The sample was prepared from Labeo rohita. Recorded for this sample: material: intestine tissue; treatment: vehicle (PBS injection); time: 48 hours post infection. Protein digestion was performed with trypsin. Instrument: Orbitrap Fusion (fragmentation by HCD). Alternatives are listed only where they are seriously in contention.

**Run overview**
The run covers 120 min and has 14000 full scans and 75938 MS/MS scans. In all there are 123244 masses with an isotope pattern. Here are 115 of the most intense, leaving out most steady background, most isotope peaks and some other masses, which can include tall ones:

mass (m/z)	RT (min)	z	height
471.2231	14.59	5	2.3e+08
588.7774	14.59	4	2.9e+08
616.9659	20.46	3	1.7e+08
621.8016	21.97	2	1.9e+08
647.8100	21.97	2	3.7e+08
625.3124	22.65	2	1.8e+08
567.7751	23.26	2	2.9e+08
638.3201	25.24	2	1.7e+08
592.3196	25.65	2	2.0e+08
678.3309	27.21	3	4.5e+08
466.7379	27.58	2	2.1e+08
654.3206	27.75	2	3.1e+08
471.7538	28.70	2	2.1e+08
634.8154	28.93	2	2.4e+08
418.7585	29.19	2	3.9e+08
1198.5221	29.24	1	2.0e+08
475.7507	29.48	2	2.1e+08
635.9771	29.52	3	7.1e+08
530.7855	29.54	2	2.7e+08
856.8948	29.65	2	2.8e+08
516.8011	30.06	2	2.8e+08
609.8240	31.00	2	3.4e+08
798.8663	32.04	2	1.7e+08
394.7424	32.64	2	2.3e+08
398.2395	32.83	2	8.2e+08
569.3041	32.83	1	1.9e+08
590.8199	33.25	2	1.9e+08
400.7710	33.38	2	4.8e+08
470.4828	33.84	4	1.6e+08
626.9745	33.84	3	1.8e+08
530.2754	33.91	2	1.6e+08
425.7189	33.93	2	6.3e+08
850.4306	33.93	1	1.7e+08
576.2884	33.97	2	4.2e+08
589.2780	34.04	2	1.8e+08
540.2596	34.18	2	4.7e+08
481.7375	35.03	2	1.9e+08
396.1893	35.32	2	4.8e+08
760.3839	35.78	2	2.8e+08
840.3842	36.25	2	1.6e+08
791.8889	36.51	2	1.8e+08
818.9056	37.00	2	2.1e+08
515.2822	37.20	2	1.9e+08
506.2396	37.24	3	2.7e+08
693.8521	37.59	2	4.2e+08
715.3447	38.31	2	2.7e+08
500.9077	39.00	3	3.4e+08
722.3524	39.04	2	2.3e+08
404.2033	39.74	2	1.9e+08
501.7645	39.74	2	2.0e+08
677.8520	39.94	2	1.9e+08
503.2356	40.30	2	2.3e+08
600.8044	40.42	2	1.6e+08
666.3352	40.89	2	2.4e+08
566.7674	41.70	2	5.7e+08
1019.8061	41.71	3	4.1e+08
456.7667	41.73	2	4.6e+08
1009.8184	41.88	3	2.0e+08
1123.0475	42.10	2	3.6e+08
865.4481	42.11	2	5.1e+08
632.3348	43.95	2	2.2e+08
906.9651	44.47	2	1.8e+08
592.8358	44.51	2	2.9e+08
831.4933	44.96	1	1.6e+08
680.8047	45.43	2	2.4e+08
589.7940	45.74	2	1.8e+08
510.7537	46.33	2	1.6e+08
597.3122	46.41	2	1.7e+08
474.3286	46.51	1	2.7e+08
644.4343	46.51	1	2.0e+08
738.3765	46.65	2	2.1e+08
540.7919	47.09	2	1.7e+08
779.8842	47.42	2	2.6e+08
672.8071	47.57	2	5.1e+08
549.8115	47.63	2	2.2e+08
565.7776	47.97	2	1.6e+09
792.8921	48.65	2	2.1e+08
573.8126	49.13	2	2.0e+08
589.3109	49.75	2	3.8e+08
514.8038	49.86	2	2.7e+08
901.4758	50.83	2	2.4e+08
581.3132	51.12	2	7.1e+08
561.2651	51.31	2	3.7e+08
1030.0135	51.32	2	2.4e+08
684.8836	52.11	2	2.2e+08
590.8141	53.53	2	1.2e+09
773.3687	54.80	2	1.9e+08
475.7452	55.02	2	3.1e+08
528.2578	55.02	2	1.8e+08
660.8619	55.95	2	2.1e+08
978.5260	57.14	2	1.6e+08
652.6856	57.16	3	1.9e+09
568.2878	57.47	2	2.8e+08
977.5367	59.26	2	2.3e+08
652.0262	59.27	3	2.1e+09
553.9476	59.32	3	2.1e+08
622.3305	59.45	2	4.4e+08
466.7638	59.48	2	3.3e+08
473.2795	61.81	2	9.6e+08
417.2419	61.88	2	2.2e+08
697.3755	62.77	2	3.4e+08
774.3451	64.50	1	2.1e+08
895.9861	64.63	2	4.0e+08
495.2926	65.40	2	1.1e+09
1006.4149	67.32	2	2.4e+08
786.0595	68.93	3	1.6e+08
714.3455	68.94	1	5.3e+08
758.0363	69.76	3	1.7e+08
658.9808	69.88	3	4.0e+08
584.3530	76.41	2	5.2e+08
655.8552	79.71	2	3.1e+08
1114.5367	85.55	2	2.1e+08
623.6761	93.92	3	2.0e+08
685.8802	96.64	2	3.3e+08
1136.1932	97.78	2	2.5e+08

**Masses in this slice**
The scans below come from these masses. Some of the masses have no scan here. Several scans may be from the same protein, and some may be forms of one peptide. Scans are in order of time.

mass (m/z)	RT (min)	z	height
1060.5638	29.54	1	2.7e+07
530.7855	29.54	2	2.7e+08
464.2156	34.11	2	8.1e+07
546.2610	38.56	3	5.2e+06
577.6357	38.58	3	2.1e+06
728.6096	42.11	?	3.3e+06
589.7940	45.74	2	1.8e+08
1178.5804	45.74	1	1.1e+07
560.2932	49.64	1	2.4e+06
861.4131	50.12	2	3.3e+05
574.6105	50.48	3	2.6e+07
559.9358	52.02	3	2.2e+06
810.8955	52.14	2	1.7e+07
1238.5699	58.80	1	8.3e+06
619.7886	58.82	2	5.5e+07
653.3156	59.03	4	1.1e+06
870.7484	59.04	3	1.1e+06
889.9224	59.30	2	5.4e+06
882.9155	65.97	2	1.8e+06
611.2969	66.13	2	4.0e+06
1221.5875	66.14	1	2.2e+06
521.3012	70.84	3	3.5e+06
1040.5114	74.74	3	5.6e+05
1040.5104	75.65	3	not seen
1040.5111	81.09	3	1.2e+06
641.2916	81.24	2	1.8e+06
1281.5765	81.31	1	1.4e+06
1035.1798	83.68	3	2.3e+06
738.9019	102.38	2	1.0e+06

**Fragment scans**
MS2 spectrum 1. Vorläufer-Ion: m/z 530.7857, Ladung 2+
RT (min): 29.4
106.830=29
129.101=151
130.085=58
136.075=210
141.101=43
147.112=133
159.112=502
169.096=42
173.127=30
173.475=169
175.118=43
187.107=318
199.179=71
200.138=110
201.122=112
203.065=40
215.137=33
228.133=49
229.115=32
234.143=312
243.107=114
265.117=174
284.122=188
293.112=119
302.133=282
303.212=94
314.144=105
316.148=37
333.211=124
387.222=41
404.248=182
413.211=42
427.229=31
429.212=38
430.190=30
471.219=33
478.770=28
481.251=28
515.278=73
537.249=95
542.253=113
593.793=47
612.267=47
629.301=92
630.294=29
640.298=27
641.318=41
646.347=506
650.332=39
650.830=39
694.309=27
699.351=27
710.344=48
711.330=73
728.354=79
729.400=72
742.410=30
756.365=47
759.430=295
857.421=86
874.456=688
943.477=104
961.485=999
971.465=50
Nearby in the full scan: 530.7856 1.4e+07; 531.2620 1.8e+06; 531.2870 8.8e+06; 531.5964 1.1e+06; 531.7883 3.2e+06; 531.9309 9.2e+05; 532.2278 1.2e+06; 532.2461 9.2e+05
Sequence: VSDLNQAVSK
Reliability: 99%
From: Desmin (H4Q32_011882, A0ABQ8MKH9)
Identified fragments:
  147.112 y1+
  234.143 y2+
  333.211 y3+
  404.248 y4+
  646.347 y6+
  759.430 y7+
  874.456 y8+
  961.485 y9+
  481.251 y9++
  187.107 b2+
  302.133 b3+
  728.354 b7+
  129.101 y1-H2O+
  130.085 y1-NH3+
  387.222 y4-NH3+
  515.278 y5-NH3+
  742.410 y7-NH3+
  943.477 y9-H2O+
  169.096 b2-H2O+
  284.122 b3-H2O+
  710.344 b7-H2O+
  711.330 b7-NH3+
  159.112 a2+
  200.138 int. LN-CO
  201.122 int. DL-CO
  203.065 int. SD
  228.133 int. LN
  229.115 int. DL
  243.107 int. NQ
  314.144 int. NQA
  316.148 int. SDL
  413.211 int. NQAV
  427.229 int. LNQA
  430.190 int. SDLN
  471.219 int. DLNQ

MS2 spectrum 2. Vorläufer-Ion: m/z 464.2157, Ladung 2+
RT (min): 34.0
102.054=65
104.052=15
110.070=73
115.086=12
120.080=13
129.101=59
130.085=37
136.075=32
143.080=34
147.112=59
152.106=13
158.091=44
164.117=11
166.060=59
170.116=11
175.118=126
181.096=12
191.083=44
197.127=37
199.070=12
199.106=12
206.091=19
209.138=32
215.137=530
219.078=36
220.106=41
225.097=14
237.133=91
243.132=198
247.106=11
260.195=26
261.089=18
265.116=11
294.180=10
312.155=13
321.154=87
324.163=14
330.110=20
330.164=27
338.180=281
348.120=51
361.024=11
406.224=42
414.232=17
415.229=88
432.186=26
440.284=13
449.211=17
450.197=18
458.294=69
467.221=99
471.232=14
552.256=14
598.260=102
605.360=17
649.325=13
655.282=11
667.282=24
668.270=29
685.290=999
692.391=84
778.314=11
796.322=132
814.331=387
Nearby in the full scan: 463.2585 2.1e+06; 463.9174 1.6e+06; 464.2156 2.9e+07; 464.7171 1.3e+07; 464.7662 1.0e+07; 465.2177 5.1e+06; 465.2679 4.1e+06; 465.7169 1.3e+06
Sequence: LESMEYR
Reliability: 99%
From: Desmin (H4Q32_011882, A0ABQ8MKH9)
Identified fragments:
  175.118 y1+
  338.180 y2+
  467.221 y3+
  598.260 y4+
  685.290 y5+
  814.331 y6+
  243.132 b2+
  330.164 b3+
  158.091 y1-NH3+
  321.154 y2-NH3+
  449.211 y3-H2O+
  450.197 y3-NH3+
  667.282 y5-H2O+
  668.270 y5-NH3+
  796.322 y6-H2O+
  312.155 b3-H2O+
  215.137 a2+
  191.083 int. SM-CO
  219.078 int. SM
  261.089 int. ME
  330.110 int. ESM-H2O
  348.120 int. ESM
  102.054 imm. E
  104.052 imm. M
  136.075 imm. Y
Likely also present: VHSFPTLK/2 at m/z 464.77, with y1+ 147.112, b2+ 237.133, y2+ 260.195, b3+ 324.163, y4+ 458.294, b4+ 471.232, y5+ 605.360, y6+ 692.391

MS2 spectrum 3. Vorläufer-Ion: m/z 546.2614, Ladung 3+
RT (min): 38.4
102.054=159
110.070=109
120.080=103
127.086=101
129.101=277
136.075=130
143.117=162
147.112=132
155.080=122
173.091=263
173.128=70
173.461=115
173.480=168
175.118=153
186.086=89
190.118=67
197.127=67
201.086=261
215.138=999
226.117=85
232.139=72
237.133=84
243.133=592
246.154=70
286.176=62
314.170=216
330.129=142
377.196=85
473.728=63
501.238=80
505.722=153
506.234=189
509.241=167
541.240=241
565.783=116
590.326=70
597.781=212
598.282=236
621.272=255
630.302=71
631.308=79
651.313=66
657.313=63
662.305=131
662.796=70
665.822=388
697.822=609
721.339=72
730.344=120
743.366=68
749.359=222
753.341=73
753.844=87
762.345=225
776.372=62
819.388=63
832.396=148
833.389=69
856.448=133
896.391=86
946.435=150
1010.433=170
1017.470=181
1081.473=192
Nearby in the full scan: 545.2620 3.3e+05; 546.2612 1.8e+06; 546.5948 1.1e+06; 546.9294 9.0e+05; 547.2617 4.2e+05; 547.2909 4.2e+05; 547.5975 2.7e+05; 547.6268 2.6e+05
Sequence: LEAEIANM[Oxidation]KDEMAR
Reliability: 99%
From: Desmin (H4Q32_011882, A0ABQ8MKH9)
Identified fragments:
  175.118 y1+
  246.154 y2+
  377.196 y3+
  506.234 y4+
  621.272 y5+
  749.359 y6+
  896.391 y7+
  1010.433 y8+
  505.722 y8++
  1081.473 y9+
  541.240 y9++
  597.781 y10++
  662.305 y11++
  697.822 y12++
  762.345 y13++
  243.133 b2+
  314.170 b3+
  832.396 y7-CH4SO+
  946.435 y8-CH4SO+
  1017.470 y9-CH4SO+
  509.241 y9-CH4SO++
  565.783 y10-CH4SO++
  630.302 y11-CH4SO++
  665.822 y12-CH4SO++
  730.344 y13-CH4SO++
  753.341 y13-H2O++
  215.138 a2+
  286.176 a3+
  173.091 int. EA-CO
  186.086 int. AN
  201.086 int. EA
  330.129 int. EAE
  102.054 imm. E
  598.282 y10++ 13C
  753.844 y13-H2O++ 13C

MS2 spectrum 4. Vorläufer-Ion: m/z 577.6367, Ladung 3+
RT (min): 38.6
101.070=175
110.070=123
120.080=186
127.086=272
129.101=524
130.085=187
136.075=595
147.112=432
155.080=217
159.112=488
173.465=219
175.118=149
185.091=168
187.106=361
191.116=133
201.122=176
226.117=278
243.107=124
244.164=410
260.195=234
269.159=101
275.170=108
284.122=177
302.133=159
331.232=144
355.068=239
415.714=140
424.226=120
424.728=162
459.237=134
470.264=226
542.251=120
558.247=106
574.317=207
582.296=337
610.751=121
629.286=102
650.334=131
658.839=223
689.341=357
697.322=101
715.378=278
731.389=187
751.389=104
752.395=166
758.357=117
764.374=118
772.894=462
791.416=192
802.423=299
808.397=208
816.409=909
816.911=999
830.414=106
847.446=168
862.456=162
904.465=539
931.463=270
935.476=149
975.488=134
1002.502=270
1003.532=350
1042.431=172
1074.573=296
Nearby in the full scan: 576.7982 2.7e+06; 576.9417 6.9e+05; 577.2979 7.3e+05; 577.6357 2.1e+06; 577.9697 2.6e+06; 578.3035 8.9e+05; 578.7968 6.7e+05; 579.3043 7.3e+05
Against scan 1, this peptide measures about 670.33 Da heavier. The peaks in common include scan 1's b2+, b3+ and y1+. Moved by the same mass, divided by the ion's charge: scan 1's y2+ to 904.465 (y8+ here), y3+ to 1003.532 (y9+ here), y4+ to 1074.573 (y10+ here), y9++ to 816.409 (y15++ here).
Sequence: VSDLNQAVSKN[Deamidated]NEALK
Reliability: 95%
Alternatives: VSDLNQAVSKNN[Deamidated]EALK (5%)
From: Desmin (H4Q32_011882, A0ABQ8MKH9)
Identified fragments (first sequence):
  147.112 y1+
  260.195 y2+
  331.232 y3+
  574.317 y5+
  689.341 y6+
  904.465 y8+
  1003.532 y9+
  1074.573 y10+
  658.839 y12++
  715.378 y13++
  772.894 y14++
  816.409 y15++
  187.106 b2+
  302.133 b3+
  129.101 y1-H2O+
  130.085 y1-NH3+
  764.374 y14-NH3++
  284.122 b3-H2O+
  159.112 a2+
  101.070 imm. Q
  816.911 y15++ 13C

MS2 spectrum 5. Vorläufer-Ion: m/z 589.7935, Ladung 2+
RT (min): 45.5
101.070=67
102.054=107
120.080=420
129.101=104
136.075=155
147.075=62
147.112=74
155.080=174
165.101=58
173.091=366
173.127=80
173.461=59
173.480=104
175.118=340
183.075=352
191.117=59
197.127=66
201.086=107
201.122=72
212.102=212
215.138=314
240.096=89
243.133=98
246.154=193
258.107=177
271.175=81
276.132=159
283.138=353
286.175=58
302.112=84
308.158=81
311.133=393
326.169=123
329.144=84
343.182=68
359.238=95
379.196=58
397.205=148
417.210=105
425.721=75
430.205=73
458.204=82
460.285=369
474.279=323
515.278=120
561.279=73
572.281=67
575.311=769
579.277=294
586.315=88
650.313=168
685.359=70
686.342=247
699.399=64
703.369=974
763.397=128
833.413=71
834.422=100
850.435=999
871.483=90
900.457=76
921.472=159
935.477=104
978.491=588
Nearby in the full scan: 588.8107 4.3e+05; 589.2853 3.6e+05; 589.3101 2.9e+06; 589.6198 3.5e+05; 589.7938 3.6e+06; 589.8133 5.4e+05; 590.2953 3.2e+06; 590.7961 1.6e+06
Sequence: EAGAFQDTIAR
Reliability: 99%
From: Desmin (H4Q32_011882, A0ABQ8MKH9)
Identified fragments:
  175.118 y1+
  246.154 y2+
  359.238 y3+
  460.285 y4+
  575.311 y5+
  703.369 y6+
  850.435 y7+
  425.721 y7++
  921.472 y8+
  978.491 y9+
  201.086 b2+
  258.107 b3+
  329.144 b4+
  685.359 y6-H2O+
  686.342 y6-NH3+
  343.182 y6-H2O++
  833.413 y7-NH3+
  417.210 y7-NH3++
  183.075 b2-H2O+
  240.096 b3-H2O+
  311.133 b4-H2O+
  458.204 b5-H2O+
  102.054 a1+
  173.091 a2+
  197.127 int. TI-H2O
  215.138 int. TI
  276.132 int. FQ
  286.175 int. TIA
  101.070 imm. Q
  120.080 imm. F

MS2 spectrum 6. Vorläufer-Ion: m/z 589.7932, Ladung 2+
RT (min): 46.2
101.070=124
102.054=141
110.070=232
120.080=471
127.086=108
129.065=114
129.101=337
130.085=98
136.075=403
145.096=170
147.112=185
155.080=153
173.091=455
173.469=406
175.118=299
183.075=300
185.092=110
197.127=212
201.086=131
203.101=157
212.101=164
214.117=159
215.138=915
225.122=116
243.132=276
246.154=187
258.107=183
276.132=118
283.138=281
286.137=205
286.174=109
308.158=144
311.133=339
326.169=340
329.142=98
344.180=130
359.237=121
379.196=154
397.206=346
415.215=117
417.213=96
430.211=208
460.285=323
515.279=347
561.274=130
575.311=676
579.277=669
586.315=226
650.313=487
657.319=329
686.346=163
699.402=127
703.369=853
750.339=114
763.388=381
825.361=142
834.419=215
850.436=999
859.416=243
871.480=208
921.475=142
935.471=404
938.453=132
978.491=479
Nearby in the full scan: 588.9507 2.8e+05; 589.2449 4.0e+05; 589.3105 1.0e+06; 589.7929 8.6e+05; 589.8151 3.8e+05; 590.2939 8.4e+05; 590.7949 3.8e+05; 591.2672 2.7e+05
The same precursor as scan 5. Shared peaks include scan 5's y2+, y3+, y4+, y5+, y6+, y7+, y8+ and y9+.
Sequence: EAGAFQDTIAR
Reliability: 99%
From: Desmin (H4Q32_011882, A0ABQ8MKH9)
Identified fragments:
  175.118 y1+
  246.154 y2+
  359.237 y3+
  460.285 y4+
  575.311 y5+
  703.369 y6+
  850.436 y7+
  921.475 y8+
  978.491 y9+
  201.086 b2+
  258.107 b3+
  329.142 b4+
  686.346 y6-NH3+
  183.075 b2-H2O+
  311.133 b4-H2O+
  102.054 a1+
  173.091 a2+
  276.132 int. GAF
  286.174 int. TIA
  101.070 imm. Q
  120.080 imm. F
Likely also present: EITALAPSTM[Oxidation]K/2 at m/z 589.31, with y1+ 147.112, b2+ 243.132, b3+ 344.180, b4+ 415.215, y5+ 579.277, y6+ 650.313

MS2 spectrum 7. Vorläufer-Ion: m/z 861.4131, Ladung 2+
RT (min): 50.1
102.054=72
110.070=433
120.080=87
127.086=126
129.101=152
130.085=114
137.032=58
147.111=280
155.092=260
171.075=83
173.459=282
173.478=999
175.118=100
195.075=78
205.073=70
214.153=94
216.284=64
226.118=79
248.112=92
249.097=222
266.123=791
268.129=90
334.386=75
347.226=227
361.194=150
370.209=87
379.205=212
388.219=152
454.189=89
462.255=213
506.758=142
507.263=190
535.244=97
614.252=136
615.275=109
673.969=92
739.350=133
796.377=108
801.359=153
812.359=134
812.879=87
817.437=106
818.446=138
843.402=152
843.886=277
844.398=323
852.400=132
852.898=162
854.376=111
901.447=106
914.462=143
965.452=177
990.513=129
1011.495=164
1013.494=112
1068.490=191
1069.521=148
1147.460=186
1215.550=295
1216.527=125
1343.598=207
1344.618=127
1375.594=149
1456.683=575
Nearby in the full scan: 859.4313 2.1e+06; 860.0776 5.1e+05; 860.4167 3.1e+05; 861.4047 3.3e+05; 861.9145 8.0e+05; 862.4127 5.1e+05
Sequence: HQIQSYTC[Carbamidomethyl]EIDSLK
Reliability: 99%
From: Desmin (H4Q32_011882, A0ABQ8MKH9)
Identified fragments:
  147.111 y1+
  347.226 y3+
  462.255 y4+
  965.452 y8+
  1215.550 y10+
  1343.598 y11+
  1456.683 y12+
  266.123 b2+
  379.205 b3+
  507.263 b4+
  1375.594 b11+
  129.101 y1-H2O+
  130.085 y1-NH3+
  248.112 b2-H2O+
  249.097 b2-NH3+
  361.194 b3-H2O+
  739.350 b6-H2O+
  852.400 p-H2O++
  852.898 p-NH3++
  102.054 imm. E
  110.070 imm. H

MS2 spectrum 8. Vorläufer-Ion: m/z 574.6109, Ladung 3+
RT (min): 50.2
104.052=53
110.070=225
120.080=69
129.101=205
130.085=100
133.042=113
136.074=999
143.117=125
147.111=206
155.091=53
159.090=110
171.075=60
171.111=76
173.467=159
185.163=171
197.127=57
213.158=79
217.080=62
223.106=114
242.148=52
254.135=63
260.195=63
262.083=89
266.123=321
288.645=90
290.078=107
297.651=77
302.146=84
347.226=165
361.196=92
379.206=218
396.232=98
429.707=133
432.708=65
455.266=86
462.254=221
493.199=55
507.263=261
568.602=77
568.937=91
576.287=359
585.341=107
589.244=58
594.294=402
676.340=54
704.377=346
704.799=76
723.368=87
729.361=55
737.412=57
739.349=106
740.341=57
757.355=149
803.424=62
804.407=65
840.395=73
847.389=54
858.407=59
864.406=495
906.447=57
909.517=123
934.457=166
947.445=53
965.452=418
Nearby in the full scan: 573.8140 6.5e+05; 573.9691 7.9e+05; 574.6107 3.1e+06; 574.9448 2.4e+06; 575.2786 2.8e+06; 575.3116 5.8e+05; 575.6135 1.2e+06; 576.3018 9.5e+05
The same neutral mass as scan 7, in a different charge state and at about the same time. Recurring here: that scan's b2+, b3+, b4+, y1+, y3+, y4+ and y8+.
Sequence: HQIQSYTC[Carbamidomethyl]EIDSLK
Reliability: 99%
From: Desmin (H4Q32_011882, A0ABQ8MKH9)
Identified fragments:
  147.111 y1+
  260.195 y2+
  347.226 y3+
  462.254 y4+
  704.377 y6+
  864.406 y7+
  432.708 y7++
  965.452 y8+
  266.123 b2+
  379.206 b3+
  507.263 b4+
  254.135 b4++
  594.294 b5+
  297.651 b5++
  757.355 b6+
  858.407 b7+
  429.707 b7++
  129.101 y1-H2O+
  130.085 y1-NH3+
  947.445 y8-H2O+
  361.196 b3-H2O+
  576.287 b5-H2O+
  288.645 b5-H2O++
  739.349 b6-H2O+
  840.395 b7-H2O+
  729.361 a6+
  568.602 p-H2O+++
  242.148 int. QI
  262.083 int. TC[Carbamidomethyl]
  290.078 int. C[Carbamidomethyl]E
  110.070 imm. H
  133.042 imm. C(cam)
  136.074 imm. Y
  568.937 p-H2O+++ 13C

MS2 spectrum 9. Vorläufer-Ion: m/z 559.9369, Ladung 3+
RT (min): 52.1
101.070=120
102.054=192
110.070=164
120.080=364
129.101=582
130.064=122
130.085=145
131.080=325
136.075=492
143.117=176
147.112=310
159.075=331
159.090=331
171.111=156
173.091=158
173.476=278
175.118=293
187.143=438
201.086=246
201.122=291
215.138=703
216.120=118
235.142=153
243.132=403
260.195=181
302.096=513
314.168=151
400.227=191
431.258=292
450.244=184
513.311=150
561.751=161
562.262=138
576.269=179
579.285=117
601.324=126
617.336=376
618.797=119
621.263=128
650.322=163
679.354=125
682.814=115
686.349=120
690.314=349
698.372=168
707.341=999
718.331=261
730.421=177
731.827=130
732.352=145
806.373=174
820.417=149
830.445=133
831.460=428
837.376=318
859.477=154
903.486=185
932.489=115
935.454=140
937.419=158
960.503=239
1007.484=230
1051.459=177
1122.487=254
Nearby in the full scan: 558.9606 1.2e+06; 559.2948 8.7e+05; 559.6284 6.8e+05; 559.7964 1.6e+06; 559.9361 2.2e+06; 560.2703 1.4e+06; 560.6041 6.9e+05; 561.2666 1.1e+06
Relative to scan 3, the neutral mass is about 41.03 Da heavier. Shared peaks include that scan's b2+, b3+, y1+ and y5+. Shifted by that mass, divided by the ion's charge: scan 3's y7+ to 937.419, y8+ to 1051.459, y9+ to 1122.487, y9++ to 561.751, y11++ to 682.814.
Sequence: LEAEIANMK[Carbamidomethyl]DEMAR
Reliability: 65%
From: Desmin (H4Q32_011882, A0ABQ8MKH9), if the peptide is right
Identified fragments:
  175.118 y1+
  621.263 y5+
  806.373 y6+
  937.419 y7+
  1051.459 y8+
  1122.487 y9+
  561.751 y9++
  682.814 y11++
  718.331 y12++
  243.132 b2+
  314.168 b3+
  215.138 a2+
  102.054 imm. E

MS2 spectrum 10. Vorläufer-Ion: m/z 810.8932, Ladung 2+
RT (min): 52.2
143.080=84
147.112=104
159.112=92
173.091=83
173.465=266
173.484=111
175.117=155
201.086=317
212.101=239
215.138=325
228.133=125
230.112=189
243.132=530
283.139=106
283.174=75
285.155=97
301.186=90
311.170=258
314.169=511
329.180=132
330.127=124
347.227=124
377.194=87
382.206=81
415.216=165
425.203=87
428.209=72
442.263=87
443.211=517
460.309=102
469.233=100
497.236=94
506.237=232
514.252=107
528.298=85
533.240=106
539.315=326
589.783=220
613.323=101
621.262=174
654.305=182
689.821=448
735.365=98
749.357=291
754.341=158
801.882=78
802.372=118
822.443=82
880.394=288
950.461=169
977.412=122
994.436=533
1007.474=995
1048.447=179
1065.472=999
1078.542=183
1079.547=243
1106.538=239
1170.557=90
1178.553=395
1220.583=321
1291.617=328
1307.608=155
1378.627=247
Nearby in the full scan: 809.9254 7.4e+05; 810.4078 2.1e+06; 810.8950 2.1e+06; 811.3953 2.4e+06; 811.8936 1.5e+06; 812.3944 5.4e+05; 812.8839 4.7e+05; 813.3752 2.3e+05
Relative to scan 3, the neutral mass is about 15.99 Da lighter. The peaks in common include that scan's b2+, b3+, y1+, y3+, y4+, y5+ and y6+. Shifted by that mass, divided by the ion's charge: that scan's y7+ to 880.394, y8+ to 994.436, y9+ to 1065.472, y9++ to 533.240, y10++ to 589.783.
Sequence: LEAEIANMKDEMAR
Reliability: 99%
From: Desmin (H4Q32_011882, A0ABQ8MKH9)
Identified fragments:
  175.117 y1+
  377.194 y3+
  506.237 y4+
  621.262 y5+
  749.357 y6+
  880.394 y7+
  994.436 y8+
  1065.472 y9+
  533.240 y9++
  1178.553 y10+
  589.783 y10++
  1307.608 y11+
  654.305 y11++
  1378.627 y12+
  689.821 y12++
  754.341 y13++
  243.132 b2+
  314.169 b3+
  443.211 b4+
  977.412 y8-NH3+
  1048.447 y9-NH3+
  425.203 b4-H2O+
  215.138 a2+
  415.216 a4+
  801.882 p-H2O++
  802.372 p-NH3++
  173.091 int. EA-CO
  201.086 int. EA
  330.127 int. EAE
  428.209 int. EIAN
Likely also present: AASVANVGSQC[Carbamidomethyl]DLSLK/2 at m/z 810.40, with b2+ 143.080, y1+ 147.112, b3+ 230.112, b4+ 329.180, y3+ 347.227, y4+ 460.309, b7+ 613.323, y6+ 735.365, y9+ 1007.474, y10+ 1106.538, y11+ 1220.583, y12+ 1291.617

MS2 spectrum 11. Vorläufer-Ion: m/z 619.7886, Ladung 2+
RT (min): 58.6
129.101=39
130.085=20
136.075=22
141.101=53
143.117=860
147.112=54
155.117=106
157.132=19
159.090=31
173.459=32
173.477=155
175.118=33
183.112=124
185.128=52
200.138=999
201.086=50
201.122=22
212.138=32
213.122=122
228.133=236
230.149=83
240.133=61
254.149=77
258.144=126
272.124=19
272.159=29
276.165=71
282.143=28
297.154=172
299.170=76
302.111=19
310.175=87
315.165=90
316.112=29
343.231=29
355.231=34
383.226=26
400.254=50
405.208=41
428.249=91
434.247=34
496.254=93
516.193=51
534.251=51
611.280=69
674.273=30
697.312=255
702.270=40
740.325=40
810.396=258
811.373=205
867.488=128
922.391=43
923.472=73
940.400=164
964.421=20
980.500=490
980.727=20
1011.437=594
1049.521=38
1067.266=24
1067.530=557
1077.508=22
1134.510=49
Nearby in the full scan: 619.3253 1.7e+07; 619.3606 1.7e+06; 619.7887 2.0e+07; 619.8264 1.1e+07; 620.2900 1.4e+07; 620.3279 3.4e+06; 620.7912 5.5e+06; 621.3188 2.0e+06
Sequence: NIAEAEDWYK
Reliability: 99%
From: Desmin (H4Q32_011882, A0ABQ8MKH9)
Identified fragments:
  147.112 y1+
  310.175 y2+
  496.254 y3+
  611.280 y4+
  740.325 y5+
  940.400 y7+
  1011.437 y8+
  228.133 b2+
  299.170 b3+
  129.101 y1-H2O+
  130.085 y1-NH3+
  922.391 y7-H2O+
  282.143 b3-NH3+
  200.138 a2+
  272.124 int. AEA
  316.112 int. AED
  136.075 imm. Y
  159.090 imm. W

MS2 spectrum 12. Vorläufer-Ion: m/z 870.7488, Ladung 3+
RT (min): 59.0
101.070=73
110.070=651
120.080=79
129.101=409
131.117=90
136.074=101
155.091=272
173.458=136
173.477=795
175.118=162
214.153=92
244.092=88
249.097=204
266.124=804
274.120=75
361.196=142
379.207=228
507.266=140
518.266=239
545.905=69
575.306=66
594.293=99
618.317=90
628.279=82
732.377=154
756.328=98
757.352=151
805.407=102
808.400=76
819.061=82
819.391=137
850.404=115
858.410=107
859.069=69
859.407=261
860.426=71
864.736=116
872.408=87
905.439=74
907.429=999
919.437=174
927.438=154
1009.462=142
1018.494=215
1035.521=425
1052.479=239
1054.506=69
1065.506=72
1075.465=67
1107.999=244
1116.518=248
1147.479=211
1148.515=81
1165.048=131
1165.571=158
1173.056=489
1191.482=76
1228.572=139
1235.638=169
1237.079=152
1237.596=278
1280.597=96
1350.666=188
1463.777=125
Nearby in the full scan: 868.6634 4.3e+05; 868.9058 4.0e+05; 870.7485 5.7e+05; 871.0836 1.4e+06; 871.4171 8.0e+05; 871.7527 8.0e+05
Compared with scan 7, this peptide measures about 888.41 Da heavier. Recurring here: that scan's b2+, b3+ and b4+. Moved by the same mass: that scan's y1+ to 1035.521 (y9+ here), y3+ to 1235.638 (y11+ here), y4+ to 1350.666 (y12+ here).
Sequence: HQIQSYTC[Carbamidomethyl]EIDSLKGTNESLMR
Reliability: 99%
From: Desmin (H4Q32_011882, A0ABQ8MKH9)
Identified fragments:
  175.118 y1+
  850.404 y7+
  907.429 y8+
  1035.521 y9+
  518.266 y9++
  1235.638 y11+
  618.317 y11++
  1350.666 y12+
  732.377 y13++
  927.438 y16++
  1052.479 y18++
  1116.518 y19++
  1173.056 y20++
  1237.079 y21++
  266.124 b2+
  379.207 b3+
  507.266 b4+
  594.293 b5+
  757.352 b6+
  858.410 b7+
  1147.479 b9+
  1018.494 y9-NH3+
  1107.999 y19-NH3++
  1228.572 y21-NH3++
  249.097 b2-NH3+
  361.196 b3-H2O+
  872.408 b15-NH3++
  864.736 p-H2O+++
  244.092 int. NE
  101.070 imm. Q
  110.070 imm. H
  136.074 imm. Y

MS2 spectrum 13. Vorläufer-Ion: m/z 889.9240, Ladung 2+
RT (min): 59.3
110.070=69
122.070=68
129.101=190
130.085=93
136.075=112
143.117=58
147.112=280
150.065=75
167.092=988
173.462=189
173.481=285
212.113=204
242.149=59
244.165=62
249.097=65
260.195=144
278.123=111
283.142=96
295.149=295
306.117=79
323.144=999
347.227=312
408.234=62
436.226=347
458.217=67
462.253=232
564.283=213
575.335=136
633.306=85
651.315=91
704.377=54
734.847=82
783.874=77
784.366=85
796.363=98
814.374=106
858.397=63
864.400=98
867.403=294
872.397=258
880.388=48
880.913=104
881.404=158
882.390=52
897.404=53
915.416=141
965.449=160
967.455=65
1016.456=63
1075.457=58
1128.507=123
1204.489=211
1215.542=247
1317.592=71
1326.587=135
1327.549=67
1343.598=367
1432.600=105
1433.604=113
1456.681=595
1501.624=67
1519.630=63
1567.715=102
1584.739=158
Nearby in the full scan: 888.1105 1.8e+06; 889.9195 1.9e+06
Compared with scan 7, the neutral mass is about 57.02 Da heavier. Recurring here: that scan's y1+, y3+, y4+, y8+, y10+, y11+ and y12+. Moved by the same mass: that scan's b2+ to 323.144, b3+ to 436.226, b4+ to 564.283, b11+ to 1432.600.
Sequence: H[Carbamidomethyl]QIQSYTC[Carbamidomethyl]EIDSLK
Reliability: 65%
Alternatives: [Carbamidomethyl]-HQIQSYTC[Carbamidomethyl]EIDSLK (25%)
From: Desmin (H4Q32_011882, A0ABQ8MKH9)
Identified fragments (first sequence):
  147.112 y1+
  260.195 y2+
  347.227 y3+
  462.253 y4+
  575.335 y5+
  704.377 y6+
  864.400 y7+
  965.449 y8+
  1128.507 y9+
  1215.542 y10+
  1343.598 y11+
  1456.681 y12+
  1584.739 y13+
  323.144 b2+
  436.226 b3+
  564.283 b4+
  651.315 b5+
  814.374 b6+
  915.416 b7+
  458.217 b7++
  1075.457 b8+
  1204.489 b9+
  1317.592 b10+
  1432.600 b11+
  1519.630 b12+
  129.101 y1-H2O+
  130.085 y1-NH3+
  1326.587 y11-NH3+
  1567.715 y13-NH3+
  783.874 y13-H2O++
  784.366 y13-NH3++
  306.117 b2-NH3+
  633.306 b5-H2O+
  796.363 b6-H2O+
  897.404 b7-H2O+
  1501.624 b12-H2O+
  167.092 a1+
  295.149 a2+
  408.234 a3+
  880.913 p-H2O++
  881.404 p-NH3++
  242.149 int. QI
  110.070 imm. H
  136.075 imm. Y
  1433.604 b11+ 13C

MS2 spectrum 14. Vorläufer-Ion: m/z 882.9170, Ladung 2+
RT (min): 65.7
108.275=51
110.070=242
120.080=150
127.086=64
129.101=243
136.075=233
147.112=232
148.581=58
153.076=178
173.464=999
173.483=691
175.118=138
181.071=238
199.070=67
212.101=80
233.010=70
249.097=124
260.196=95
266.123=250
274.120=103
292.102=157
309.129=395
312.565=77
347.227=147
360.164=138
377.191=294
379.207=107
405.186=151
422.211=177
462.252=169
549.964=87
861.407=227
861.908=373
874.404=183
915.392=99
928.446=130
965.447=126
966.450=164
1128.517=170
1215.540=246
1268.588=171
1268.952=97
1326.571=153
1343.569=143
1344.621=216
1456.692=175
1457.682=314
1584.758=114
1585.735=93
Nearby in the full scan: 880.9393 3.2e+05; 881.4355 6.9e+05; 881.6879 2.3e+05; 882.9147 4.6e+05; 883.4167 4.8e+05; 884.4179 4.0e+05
Relative to scan 7, this peptide measures about 43.01 Da heavier. Shared peaks include that scan's y1+, y3+, y4+, y8+, y10+ and y12+. Shifted by that mass: that scan's b2+ to 309.129, b3+ to 422.211.
Sequence: [Carbamyl]-HQIQSYTC[Carbamidomethyl]EIDSLK
Reliability: 85%
From: Desmin (H4Q32_011882, A0ABQ8MKH9)
Identified fragments:
  147.112 y1+
  260.196 y2+
  347.227 y3+
  462.252 y4+
  965.447 y8+
  1128.517 y9+
  1215.540 y10+
  1456.692 y12+
  1584.758 y13+
  181.071 b1+
  309.129 b2+
  422.211 b3+
  129.101 y1-H2O+
  1326.571 y11-NH3+
  292.102 b2-NH3+
  405.186 b3-NH3+
  153.076 a1+
  874.404 p-NH3++
  110.070 imm. H
  136.075 imm. Y

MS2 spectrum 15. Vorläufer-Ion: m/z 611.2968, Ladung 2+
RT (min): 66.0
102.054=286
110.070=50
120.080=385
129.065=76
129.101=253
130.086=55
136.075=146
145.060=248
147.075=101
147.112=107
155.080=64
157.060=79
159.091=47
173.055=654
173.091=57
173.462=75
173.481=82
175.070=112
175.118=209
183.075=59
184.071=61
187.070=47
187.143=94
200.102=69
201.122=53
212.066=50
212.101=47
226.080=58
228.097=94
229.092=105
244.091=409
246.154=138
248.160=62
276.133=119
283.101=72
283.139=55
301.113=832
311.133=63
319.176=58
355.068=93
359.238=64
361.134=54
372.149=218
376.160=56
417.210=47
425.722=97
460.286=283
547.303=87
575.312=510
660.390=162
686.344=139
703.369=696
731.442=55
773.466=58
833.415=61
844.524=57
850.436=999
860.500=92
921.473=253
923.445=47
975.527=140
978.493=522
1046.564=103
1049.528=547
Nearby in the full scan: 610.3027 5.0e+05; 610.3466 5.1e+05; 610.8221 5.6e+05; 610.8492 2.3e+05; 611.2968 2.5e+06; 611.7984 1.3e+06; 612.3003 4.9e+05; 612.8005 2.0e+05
Relative to scan 5, the neutral mass is about 43.01 Da heavier. The peaks in common include scan 5's y3+, y4+, y5+, y6+, y7+, y7++, y8+ and y9+. Moved by the same mass: scan 5's b2+ to 244.091, b3+ to 301.113, b4+ to 372.149.
Sequence: [Carbamyl]-EAGAFQDTIAR
Reliability: 90%
From: Desmin (H4Q32_011882, A0ABQ8MKH9)
Identified fragments:
  175.118 y1+
  246.154 y2+
  359.238 y3+
  460.286 y4+
  575.312 y5+
  703.369 y6+
  850.436 y7+
  425.722 y7++
  921.473 y8+
  978.493 y9+
  1049.528 y10+
  173.055 b1+
  244.091 b2+
  301.113 b3+
  372.149 b4+
  686.344 y6-NH3+
  833.415 y7-NH3+
  417.210 y7-NH3++
  226.080 b2-H2O+
  283.101 b3-H2O+
  145.060 a1+
  129.065 int. AG
  200.102 int. AGA
  276.133 int. FQ
  102.054 imm. E
  120.080 imm. F

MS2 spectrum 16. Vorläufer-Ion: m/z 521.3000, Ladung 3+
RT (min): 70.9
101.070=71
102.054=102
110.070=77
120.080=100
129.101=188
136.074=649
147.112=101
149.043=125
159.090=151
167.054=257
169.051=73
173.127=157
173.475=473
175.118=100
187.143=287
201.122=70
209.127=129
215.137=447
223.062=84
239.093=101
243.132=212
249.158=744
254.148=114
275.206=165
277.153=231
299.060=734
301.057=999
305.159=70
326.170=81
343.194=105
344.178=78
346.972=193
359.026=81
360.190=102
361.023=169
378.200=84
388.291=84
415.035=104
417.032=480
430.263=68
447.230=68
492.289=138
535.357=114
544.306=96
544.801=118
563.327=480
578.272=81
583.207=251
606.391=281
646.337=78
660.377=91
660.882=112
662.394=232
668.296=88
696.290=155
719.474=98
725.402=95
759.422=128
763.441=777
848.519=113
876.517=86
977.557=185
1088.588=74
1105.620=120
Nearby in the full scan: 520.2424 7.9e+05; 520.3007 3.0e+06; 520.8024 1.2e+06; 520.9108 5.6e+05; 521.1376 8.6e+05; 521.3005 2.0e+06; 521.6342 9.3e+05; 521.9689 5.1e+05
Sequence: IETLQEEIAFLKK
Reliability: 99%
From: Desmin (H4Q32_011882, A0ABQ8MKH9)
Identified fragments:
  147.112 y1+
  275.206 y2+
  388.291 y3+
  535.357 y4+
  606.391 y5+
  719.474 y6+
  848.519 y7+
  977.557 y8+
  1105.620 y9+
  660.377 y11++
  243.132 b2+
  344.178 b3+
  129.101 y1-H2O+
  1088.588 y9-NH3+
  544.306 y9-H2O++
  544.801 y9-NH3++
  326.170 b3-H2O+
  215.137 a2+
  343.194 int. TLQ
  101.070 imm. Q
  102.054 imm. E
  120.080 imm. F
  660.882 y11++ 13C

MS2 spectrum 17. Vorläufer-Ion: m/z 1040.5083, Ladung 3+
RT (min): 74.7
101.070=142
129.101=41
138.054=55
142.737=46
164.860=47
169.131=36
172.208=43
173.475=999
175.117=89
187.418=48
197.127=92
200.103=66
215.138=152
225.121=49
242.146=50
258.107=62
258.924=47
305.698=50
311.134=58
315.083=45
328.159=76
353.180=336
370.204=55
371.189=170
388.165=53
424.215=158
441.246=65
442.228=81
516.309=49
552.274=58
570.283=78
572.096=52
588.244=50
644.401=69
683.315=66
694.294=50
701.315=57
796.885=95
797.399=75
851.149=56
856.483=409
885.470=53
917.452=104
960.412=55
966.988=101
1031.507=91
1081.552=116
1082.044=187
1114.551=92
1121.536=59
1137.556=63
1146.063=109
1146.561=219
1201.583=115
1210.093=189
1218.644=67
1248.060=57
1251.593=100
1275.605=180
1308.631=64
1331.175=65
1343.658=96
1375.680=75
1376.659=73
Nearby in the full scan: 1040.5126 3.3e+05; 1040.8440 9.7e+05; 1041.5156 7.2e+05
Sequence: ELQAQMQETQVQIQMDM[Oxidation]SKPDLTAALR
Reliability: 95%
Alternatives: ELQAQMQETQVQIQM[Oxidation]DMSKPDLTAALR (5%)
From: Desmin (H4Q32_011882, A0ABQ8MKH9)
Identified fragments (first sequence):
  175.117 y1+
  644.401 y6+
  856.483 y8+
  1218.644 y11+
  796.885 y14++
  917.452 y16++
  966.988 y17++
  1081.552 y19++
  1146.063 y20++
  1210.093 y21++
  1275.605 y22++
  371.189 b3+
  442.228 b4+
  570.283 b5+
  701.315 b6+
  1137.556 y20-NH3++
  1201.583 y21-NH3++
  225.121 b2-H2O+
  353.180 b3-H2O+
  424.215 b4-H2O+
  552.274 b5-H2O+
  683.315 b6-H2O+
  215.138 a2+
  200.103 int. QA
  242.146 int. LQ
  258.107 int. QE
  328.159 int. QAQ
  370.204 int. QIQ
  388.165 int. QMQ
  101.070 imm. Q
  1082.044 y19++ 13C
  1146.561 y20++ 13C

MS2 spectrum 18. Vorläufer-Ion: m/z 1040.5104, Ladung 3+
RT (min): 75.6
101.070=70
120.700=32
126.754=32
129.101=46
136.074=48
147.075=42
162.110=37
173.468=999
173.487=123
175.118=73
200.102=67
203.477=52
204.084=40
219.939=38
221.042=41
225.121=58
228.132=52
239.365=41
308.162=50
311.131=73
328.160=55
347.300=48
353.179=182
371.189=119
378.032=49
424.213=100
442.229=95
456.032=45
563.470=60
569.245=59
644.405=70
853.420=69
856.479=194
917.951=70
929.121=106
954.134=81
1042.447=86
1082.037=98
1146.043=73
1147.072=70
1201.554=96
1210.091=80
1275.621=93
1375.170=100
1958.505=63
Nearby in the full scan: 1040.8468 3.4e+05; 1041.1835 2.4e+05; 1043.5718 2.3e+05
The same precursor as scan 17. Shared peaks include that scan's b3+, b4+, y1+, y6+, y8+, y20++, y21++ and y22++.
Sequence: ELQAQMQETQVQIQMDM[Oxidation]SKPDLTAALR
Reliability: 50%
Alternatives: ELQAQMQETQVQIQM[Oxidation]DMSKPDLTAALR (40%)
From: Desmin (H4Q32_011882, A0ABQ8MKH9)
Identified fragments (first sequence):
  175.118 y1+
  644.405 y6+
  856.479 y8+
  853.420 y15++
  1146.043 y20++
  1210.091 y21++
  1275.621 y22++
  1375.170 y24++
  371.189 b3+
  442.229 b4+
  225.121 b2-H2O+
  353.179 b3-H2O+
  424.213 b4-H2O+
  1042.447 b9-NH3+
  328.160 int. QAQ
  101.070 imm. Q

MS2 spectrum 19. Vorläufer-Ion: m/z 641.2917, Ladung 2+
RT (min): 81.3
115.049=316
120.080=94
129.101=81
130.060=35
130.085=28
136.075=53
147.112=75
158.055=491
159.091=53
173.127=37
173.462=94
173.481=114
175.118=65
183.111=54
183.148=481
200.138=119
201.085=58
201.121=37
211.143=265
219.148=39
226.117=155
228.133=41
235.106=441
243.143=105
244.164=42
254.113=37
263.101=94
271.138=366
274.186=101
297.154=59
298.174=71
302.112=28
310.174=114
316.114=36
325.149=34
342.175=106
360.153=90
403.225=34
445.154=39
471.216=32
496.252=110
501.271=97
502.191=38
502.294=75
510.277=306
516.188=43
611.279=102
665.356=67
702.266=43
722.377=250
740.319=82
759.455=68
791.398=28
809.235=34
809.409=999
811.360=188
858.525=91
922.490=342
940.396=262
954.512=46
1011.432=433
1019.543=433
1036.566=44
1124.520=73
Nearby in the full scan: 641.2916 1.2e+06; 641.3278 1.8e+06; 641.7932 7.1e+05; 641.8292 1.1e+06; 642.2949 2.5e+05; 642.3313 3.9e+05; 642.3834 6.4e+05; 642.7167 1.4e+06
Against scan 11, this peptide measures about 43.01 Da heavier. Recurring here: scan 11's y1+, y2+, y3+, y4+, y5+, y7+ and y8+. Shifted by that mass: that scan's b2+ to 271.138, b3+ to 342.175.
Sequence: [Carbamyl]-NIAEAEDWYK
Reliability: 85%
From: Desmin (H4Q32_011882, A0ABQ8MKH9)
Identified fragments:
  147.112 y1+
  310.174 y2+
  496.252 y3+
  611.279 y4+
  740.319 y5+
  811.360 y6+
  940.396 y7+
  1011.432 y8+
  1124.520 y9+
  158.055 b1+
  271.138 b2+
  342.175 b3+
  471.216 b4+
  129.101 y1-H2O+
  130.085 y1-NH3+
  254.113 b2-NH3+
  325.149 b3-NH3+
  130.060 a1+
  243.143 a2+
  316.114 int. AED
  445.154 int. EAED
  502.191 int. AEDW
  136.075 imm. Y
  159.091 imm. W

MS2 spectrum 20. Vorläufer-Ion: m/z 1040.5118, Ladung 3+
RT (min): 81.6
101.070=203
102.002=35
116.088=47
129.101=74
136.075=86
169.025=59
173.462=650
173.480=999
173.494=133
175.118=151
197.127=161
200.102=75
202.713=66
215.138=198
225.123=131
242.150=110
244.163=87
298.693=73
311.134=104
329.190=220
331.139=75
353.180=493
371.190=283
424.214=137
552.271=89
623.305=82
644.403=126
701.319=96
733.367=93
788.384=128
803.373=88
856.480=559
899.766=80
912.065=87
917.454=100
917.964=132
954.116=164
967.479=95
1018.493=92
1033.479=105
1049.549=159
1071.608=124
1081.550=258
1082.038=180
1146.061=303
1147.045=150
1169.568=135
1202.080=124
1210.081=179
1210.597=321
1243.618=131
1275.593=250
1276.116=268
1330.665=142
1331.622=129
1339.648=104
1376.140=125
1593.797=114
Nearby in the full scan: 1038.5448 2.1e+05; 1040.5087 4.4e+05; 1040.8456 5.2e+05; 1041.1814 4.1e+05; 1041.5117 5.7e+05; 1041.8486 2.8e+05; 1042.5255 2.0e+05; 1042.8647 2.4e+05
The same precursor as scan 17, but 7 min later. A modification may sit on another residue here, which would move the fragments between the two sites. Recurring here: scan 17's y1+, y6+, y8+, y16++, y19++, y20++, y21++ and y22++.
Sequence: ELQAQMQETQVQIQM[Oxidation]DMSKPDLTAALR
Reliability: 50%
Alternatives: ELQAQMQETQVQIQMDM[Oxidation]SKPDLTAALR (35%)
From: Desmin (H4Q32_011882, A0ABQ8MKH9)
Identified fragments (first sequence):
  175.118 y1+
  644.403 y6+
  856.480 y8+
  1071.608 y10+
  917.454 y16++
  1081.550 y19++
  1146.061 y20++
  1210.081 y21++
  1275.593 y22++
  1339.648 y23++
  371.190 b3+
  701.319 b6+
  1049.549 y19-CH4SO++
  1243.618 y22-CH4SO++
  225.123 b2-H2O+
  353.180 b3-H2O+
  424.214 b4-H2O+
  552.271 b5-H2O+
  215.138 a2+
  331.139 int. AQM
  101.070 imm. Q

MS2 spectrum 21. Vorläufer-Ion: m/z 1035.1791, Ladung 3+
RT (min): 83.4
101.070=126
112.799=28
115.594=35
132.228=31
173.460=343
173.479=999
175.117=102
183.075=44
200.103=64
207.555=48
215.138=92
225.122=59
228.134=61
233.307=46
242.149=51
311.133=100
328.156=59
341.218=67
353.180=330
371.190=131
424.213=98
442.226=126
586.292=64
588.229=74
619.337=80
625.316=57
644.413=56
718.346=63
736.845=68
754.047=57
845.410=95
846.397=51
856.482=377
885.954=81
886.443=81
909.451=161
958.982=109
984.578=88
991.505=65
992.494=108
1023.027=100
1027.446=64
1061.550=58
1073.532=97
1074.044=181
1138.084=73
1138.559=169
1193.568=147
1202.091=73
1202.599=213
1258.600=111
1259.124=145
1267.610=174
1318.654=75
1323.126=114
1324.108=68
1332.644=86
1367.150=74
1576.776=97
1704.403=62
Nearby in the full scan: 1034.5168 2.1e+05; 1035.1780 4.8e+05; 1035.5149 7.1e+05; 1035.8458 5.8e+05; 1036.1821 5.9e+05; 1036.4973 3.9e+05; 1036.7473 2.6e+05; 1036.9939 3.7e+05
Against scan 17, the neutral mass is about 15.99 Da lighter. Recurring here: that scan's b3+, b4+, y1+, y6+ and y8+. Moved by the same mass, divided by the ion's charge: scan 17's y16++ to 909.451, y17++ to 958.982, y20++ to 1138.084, y21++ to 1202.091, y22++ to 1267.610.
Sequence: ELQAQMQETQVQIQMDMSKPDLTAALR
Reliability: 99%
From: Desmin (H4Q32_011882, A0ABQ8MKH9)
Identified fragments:
  175.117 y1+
  644.413 y6+
  856.482 y8+
  984.578 y9+
  1576.776 y14+
  909.451 y16++
  958.982 y17++
  1023.027 y18++
  1073.532 y19++
  1138.084 y20++
  1202.091 y21++
  1267.610 y22++
  1367.150 y24++
  371.190 b3+
  442.226 b4+
  1193.568 y21-NH3++
  1258.600 y22-H2O++
  1259.124 y22-NH3++
  1323.126 y23-NH3++
  225.122 b2-H2O+
  353.180 b3-H2O+
  424.213 b4-H2O+
  215.138 a2+
  200.103 int. QA
  228.134 int. QV
  242.149 int. LQ
  328.156 int. QAQ
  341.218 int. VQI
  101.070 imm. Q

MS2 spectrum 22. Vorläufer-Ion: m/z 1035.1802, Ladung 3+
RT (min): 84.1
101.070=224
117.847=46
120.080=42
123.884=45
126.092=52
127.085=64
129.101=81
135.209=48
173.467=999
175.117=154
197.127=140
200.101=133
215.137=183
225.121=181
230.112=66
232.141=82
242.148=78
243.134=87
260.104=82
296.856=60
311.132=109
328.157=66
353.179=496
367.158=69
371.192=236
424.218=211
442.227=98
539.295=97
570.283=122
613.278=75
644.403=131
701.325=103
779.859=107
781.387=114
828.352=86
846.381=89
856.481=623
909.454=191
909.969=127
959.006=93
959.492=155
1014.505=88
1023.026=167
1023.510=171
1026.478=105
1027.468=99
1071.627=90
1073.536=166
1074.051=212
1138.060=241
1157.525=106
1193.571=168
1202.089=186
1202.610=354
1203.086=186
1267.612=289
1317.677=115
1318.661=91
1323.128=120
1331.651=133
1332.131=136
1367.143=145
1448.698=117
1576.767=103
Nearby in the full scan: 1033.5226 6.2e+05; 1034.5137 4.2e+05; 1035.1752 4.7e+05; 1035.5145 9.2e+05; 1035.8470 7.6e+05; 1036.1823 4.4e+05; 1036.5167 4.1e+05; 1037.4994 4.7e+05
Same precursor as scan 21. Recurring here: scan 21's y14+, y16++, y18++, y19++, y20++, y21++, y22++ and y24++.
Sequence: ELQAQMQETQVQIQMDMSKPDLTAALR
Reliability: 99%
From: Desmin (H4Q32_011882, A0ABQ8MKH9)
Identified fragments:
  175.117 y1+
  644.403 y6+
  856.481 y8+
  1071.627 y10+
  1317.677 y12+
  1448.698 y13+
  1576.767 y14+
  909.454 y16++
  959.006 y17++
  1023.026 y18++
  1073.536 y19++
  1138.060 y20++
  1202.089 y21++
  1267.612 y22++
  1331.651 y23++
  1367.143 y24++
  243.134 b2+
  371.192 b3+
  442.227 b4+
  570.283 b5+
  701.325 b6+
  1014.505 y18-NH3++
  1193.571 y21-NH3++
  1323.128 y23-NH3++
  225.121 b2-H2O+
  353.179 b3-H2O+
  424.218 b4-H2O+
  215.137 a2+
  200.101 int. QA
  230.112 int. TQ
  242.148 int. LQ
  260.104 int. QM
  328.157 int. QAQ
  101.070 imm. Q

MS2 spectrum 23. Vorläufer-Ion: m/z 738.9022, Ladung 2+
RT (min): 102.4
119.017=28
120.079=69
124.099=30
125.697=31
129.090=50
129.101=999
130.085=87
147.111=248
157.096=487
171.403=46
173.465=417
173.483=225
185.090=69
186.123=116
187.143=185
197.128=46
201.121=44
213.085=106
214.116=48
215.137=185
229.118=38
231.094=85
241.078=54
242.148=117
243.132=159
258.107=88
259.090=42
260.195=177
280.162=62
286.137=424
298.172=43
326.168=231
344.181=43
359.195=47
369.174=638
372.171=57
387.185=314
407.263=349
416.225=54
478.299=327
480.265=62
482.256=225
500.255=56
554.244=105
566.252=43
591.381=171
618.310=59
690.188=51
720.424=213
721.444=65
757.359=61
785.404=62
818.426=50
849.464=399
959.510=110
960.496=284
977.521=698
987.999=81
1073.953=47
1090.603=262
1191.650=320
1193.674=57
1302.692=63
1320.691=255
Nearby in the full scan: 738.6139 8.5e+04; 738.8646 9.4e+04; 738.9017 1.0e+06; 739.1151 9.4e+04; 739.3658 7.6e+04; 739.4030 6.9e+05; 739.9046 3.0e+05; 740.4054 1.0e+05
Sequence: [Carbamyl]-IETLQEEIAFLK
Reliability: 90%
From: Desmin (H4Q32_011882, A0ABQ8MKH9)
Identified fragments:
  147.111 y1+
  260.195 y2+
  407.263 y3+
  478.299 y4+
  591.381 y5+
  720.424 y6+
  849.464 y7+
  977.521 y8+
  1090.603 y9+
  1191.650 y10+
  1320.691 y11+
  157.096 b1+
  286.137 b2+
  387.185 b3+
  757.359 b6+
  130.085 y1-NH3+
  959.510 y8-H2O+
  960.496 y8-NH3+
  1302.692 y11-H2O+
  369.174 b3-H2O+
  482.256 b4-H2O+
  129.101 a1+
  187.143 int. TL-CO
  197.128 int. TL-H2O
  213.085 int. ET-H2O
  215.137 int. TL
  231.094 int. ET
  241.078 int. EE-H2O
  242.148 int. LQ
  243.132 int. EI
  258.107 int. QE
  259.090 int. EE
  326.168 int. ETL-H2O
  344.181 int. ETL
  372.171 int. EEI
  120.079 imm. F

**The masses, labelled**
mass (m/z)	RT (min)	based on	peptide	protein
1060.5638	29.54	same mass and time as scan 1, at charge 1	VSDLNQAVSK	Desmin (A0ABQ8MKH9)
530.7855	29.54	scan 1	VSDLNQAVSK	Desmin (A0ABQ8MKH9)
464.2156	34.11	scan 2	LESMEYR	Desmin (A0ABQ8MKH9)
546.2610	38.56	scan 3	LEAEIANM[Oxidation]KDEMAR	Desmin (A0ABQ8MKH9)
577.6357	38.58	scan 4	VSDLNQAVSKN[Deamidated]NEALK (site uncertain)	Desmin (A0ABQ8MKH9)
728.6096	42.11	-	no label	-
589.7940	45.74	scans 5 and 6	EAGAFQDTIAR	Desmin (A0ABQ8MKH9)
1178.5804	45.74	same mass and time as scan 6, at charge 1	EAGAFQDTIAR	Desmin (A0ABQ8MKH9)
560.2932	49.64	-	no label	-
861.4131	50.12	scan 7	HQIQSYTC[Carbamidomethyl]EIDSLK	Desmin (A0ABQ8MKH9)
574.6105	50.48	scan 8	HQIQSYTC[Carbamidomethyl]EIDSLK	Desmin (A0ABQ8MKH9)
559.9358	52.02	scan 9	LEAEIANMK[Carbamidomethyl]DEMAR (uncertain)	Desmin (A0ABQ8MKH9), if the peptide is right
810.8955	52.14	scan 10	LEAEIANMKDEMAR	Desmin (A0ABQ8MKH9)
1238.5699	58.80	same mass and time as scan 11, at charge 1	NIAEAEDWYK	Desmin (A0ABQ8MKH9)
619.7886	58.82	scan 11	NIAEAEDWYK	Desmin (A0ABQ8MKH9)
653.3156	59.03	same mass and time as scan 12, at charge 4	HQIQSYTC[Carbamidomethyl]EIDSLKGTNESLMR	Desmin (A0ABQ8MKH9)
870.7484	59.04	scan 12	HQIQSYTC[Carbamidomethyl]EIDSLKGTNESLMR	Desmin (A0ABQ8MKH9)
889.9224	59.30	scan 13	H[Carbamidomethyl]QIQSYTC[Carbamidomethyl]EIDSLK (site uncertain)	Desmin (A0ABQ8MKH9)
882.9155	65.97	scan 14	[Carbamyl]-HQIQSYTC[Carbamidomethyl]EIDSLK	Desmin (A0ABQ8MKH9)
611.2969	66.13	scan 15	[Carbamyl]-EAGAFQDTIAR	Desmin (A0ABQ8MKH9)
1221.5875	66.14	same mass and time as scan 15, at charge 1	[Carbamyl]-EAGAFQDTIAR	Desmin (A0ABQ8MKH9)
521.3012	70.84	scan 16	IETLQEEIAFLKK	Desmin (A0ABQ8MKH9)
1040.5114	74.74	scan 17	ELQAQMQETQVQIQMDM[Oxidation]SKPDLTAALR (site uncertain)	Desmin (A0ABQ8MKH9)
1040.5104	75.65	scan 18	ELQAQMQETQVQIQMDM[Oxidation]SKPDLTAALR (site uncertain)	Desmin (A0ABQ8MKH9)
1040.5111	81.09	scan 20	ELQAQMQETQVQIQM[Oxidation]DMSKPDLTAALR (site uncertain)	Desmin (A0ABQ8MKH9)
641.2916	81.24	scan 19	[Carbamyl]-NIAEAEDWYK	Desmin (A0ABQ8MKH9)
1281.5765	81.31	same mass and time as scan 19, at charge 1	[Carbamyl]-NIAEAEDWYK	Desmin (A0ABQ8MKH9)
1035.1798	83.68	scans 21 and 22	ELQAQMQETQVQIQMDMSKPDLTAALR	Desmin (A0ABQ8MKH9)
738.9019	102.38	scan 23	[Carbamyl]-IETLQEEIAFLK	Desmin (A0ABQ8MKH9)

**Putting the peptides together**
- Scans 1, 2, 3, 4, 5, 6, 7, 8, 10, 11, 12, 13, 14, 15, 16, 17, 18, 19, 20, 21, 22 and 23: 11 peptides of Desmin (H4Q32_011882, A0ABQ8MKH9). These scans cover residues 230-242, 250-276, 289-298, 301-316, 320-348 and 360-384 of its 504 residues. Scan 9 may belong here too.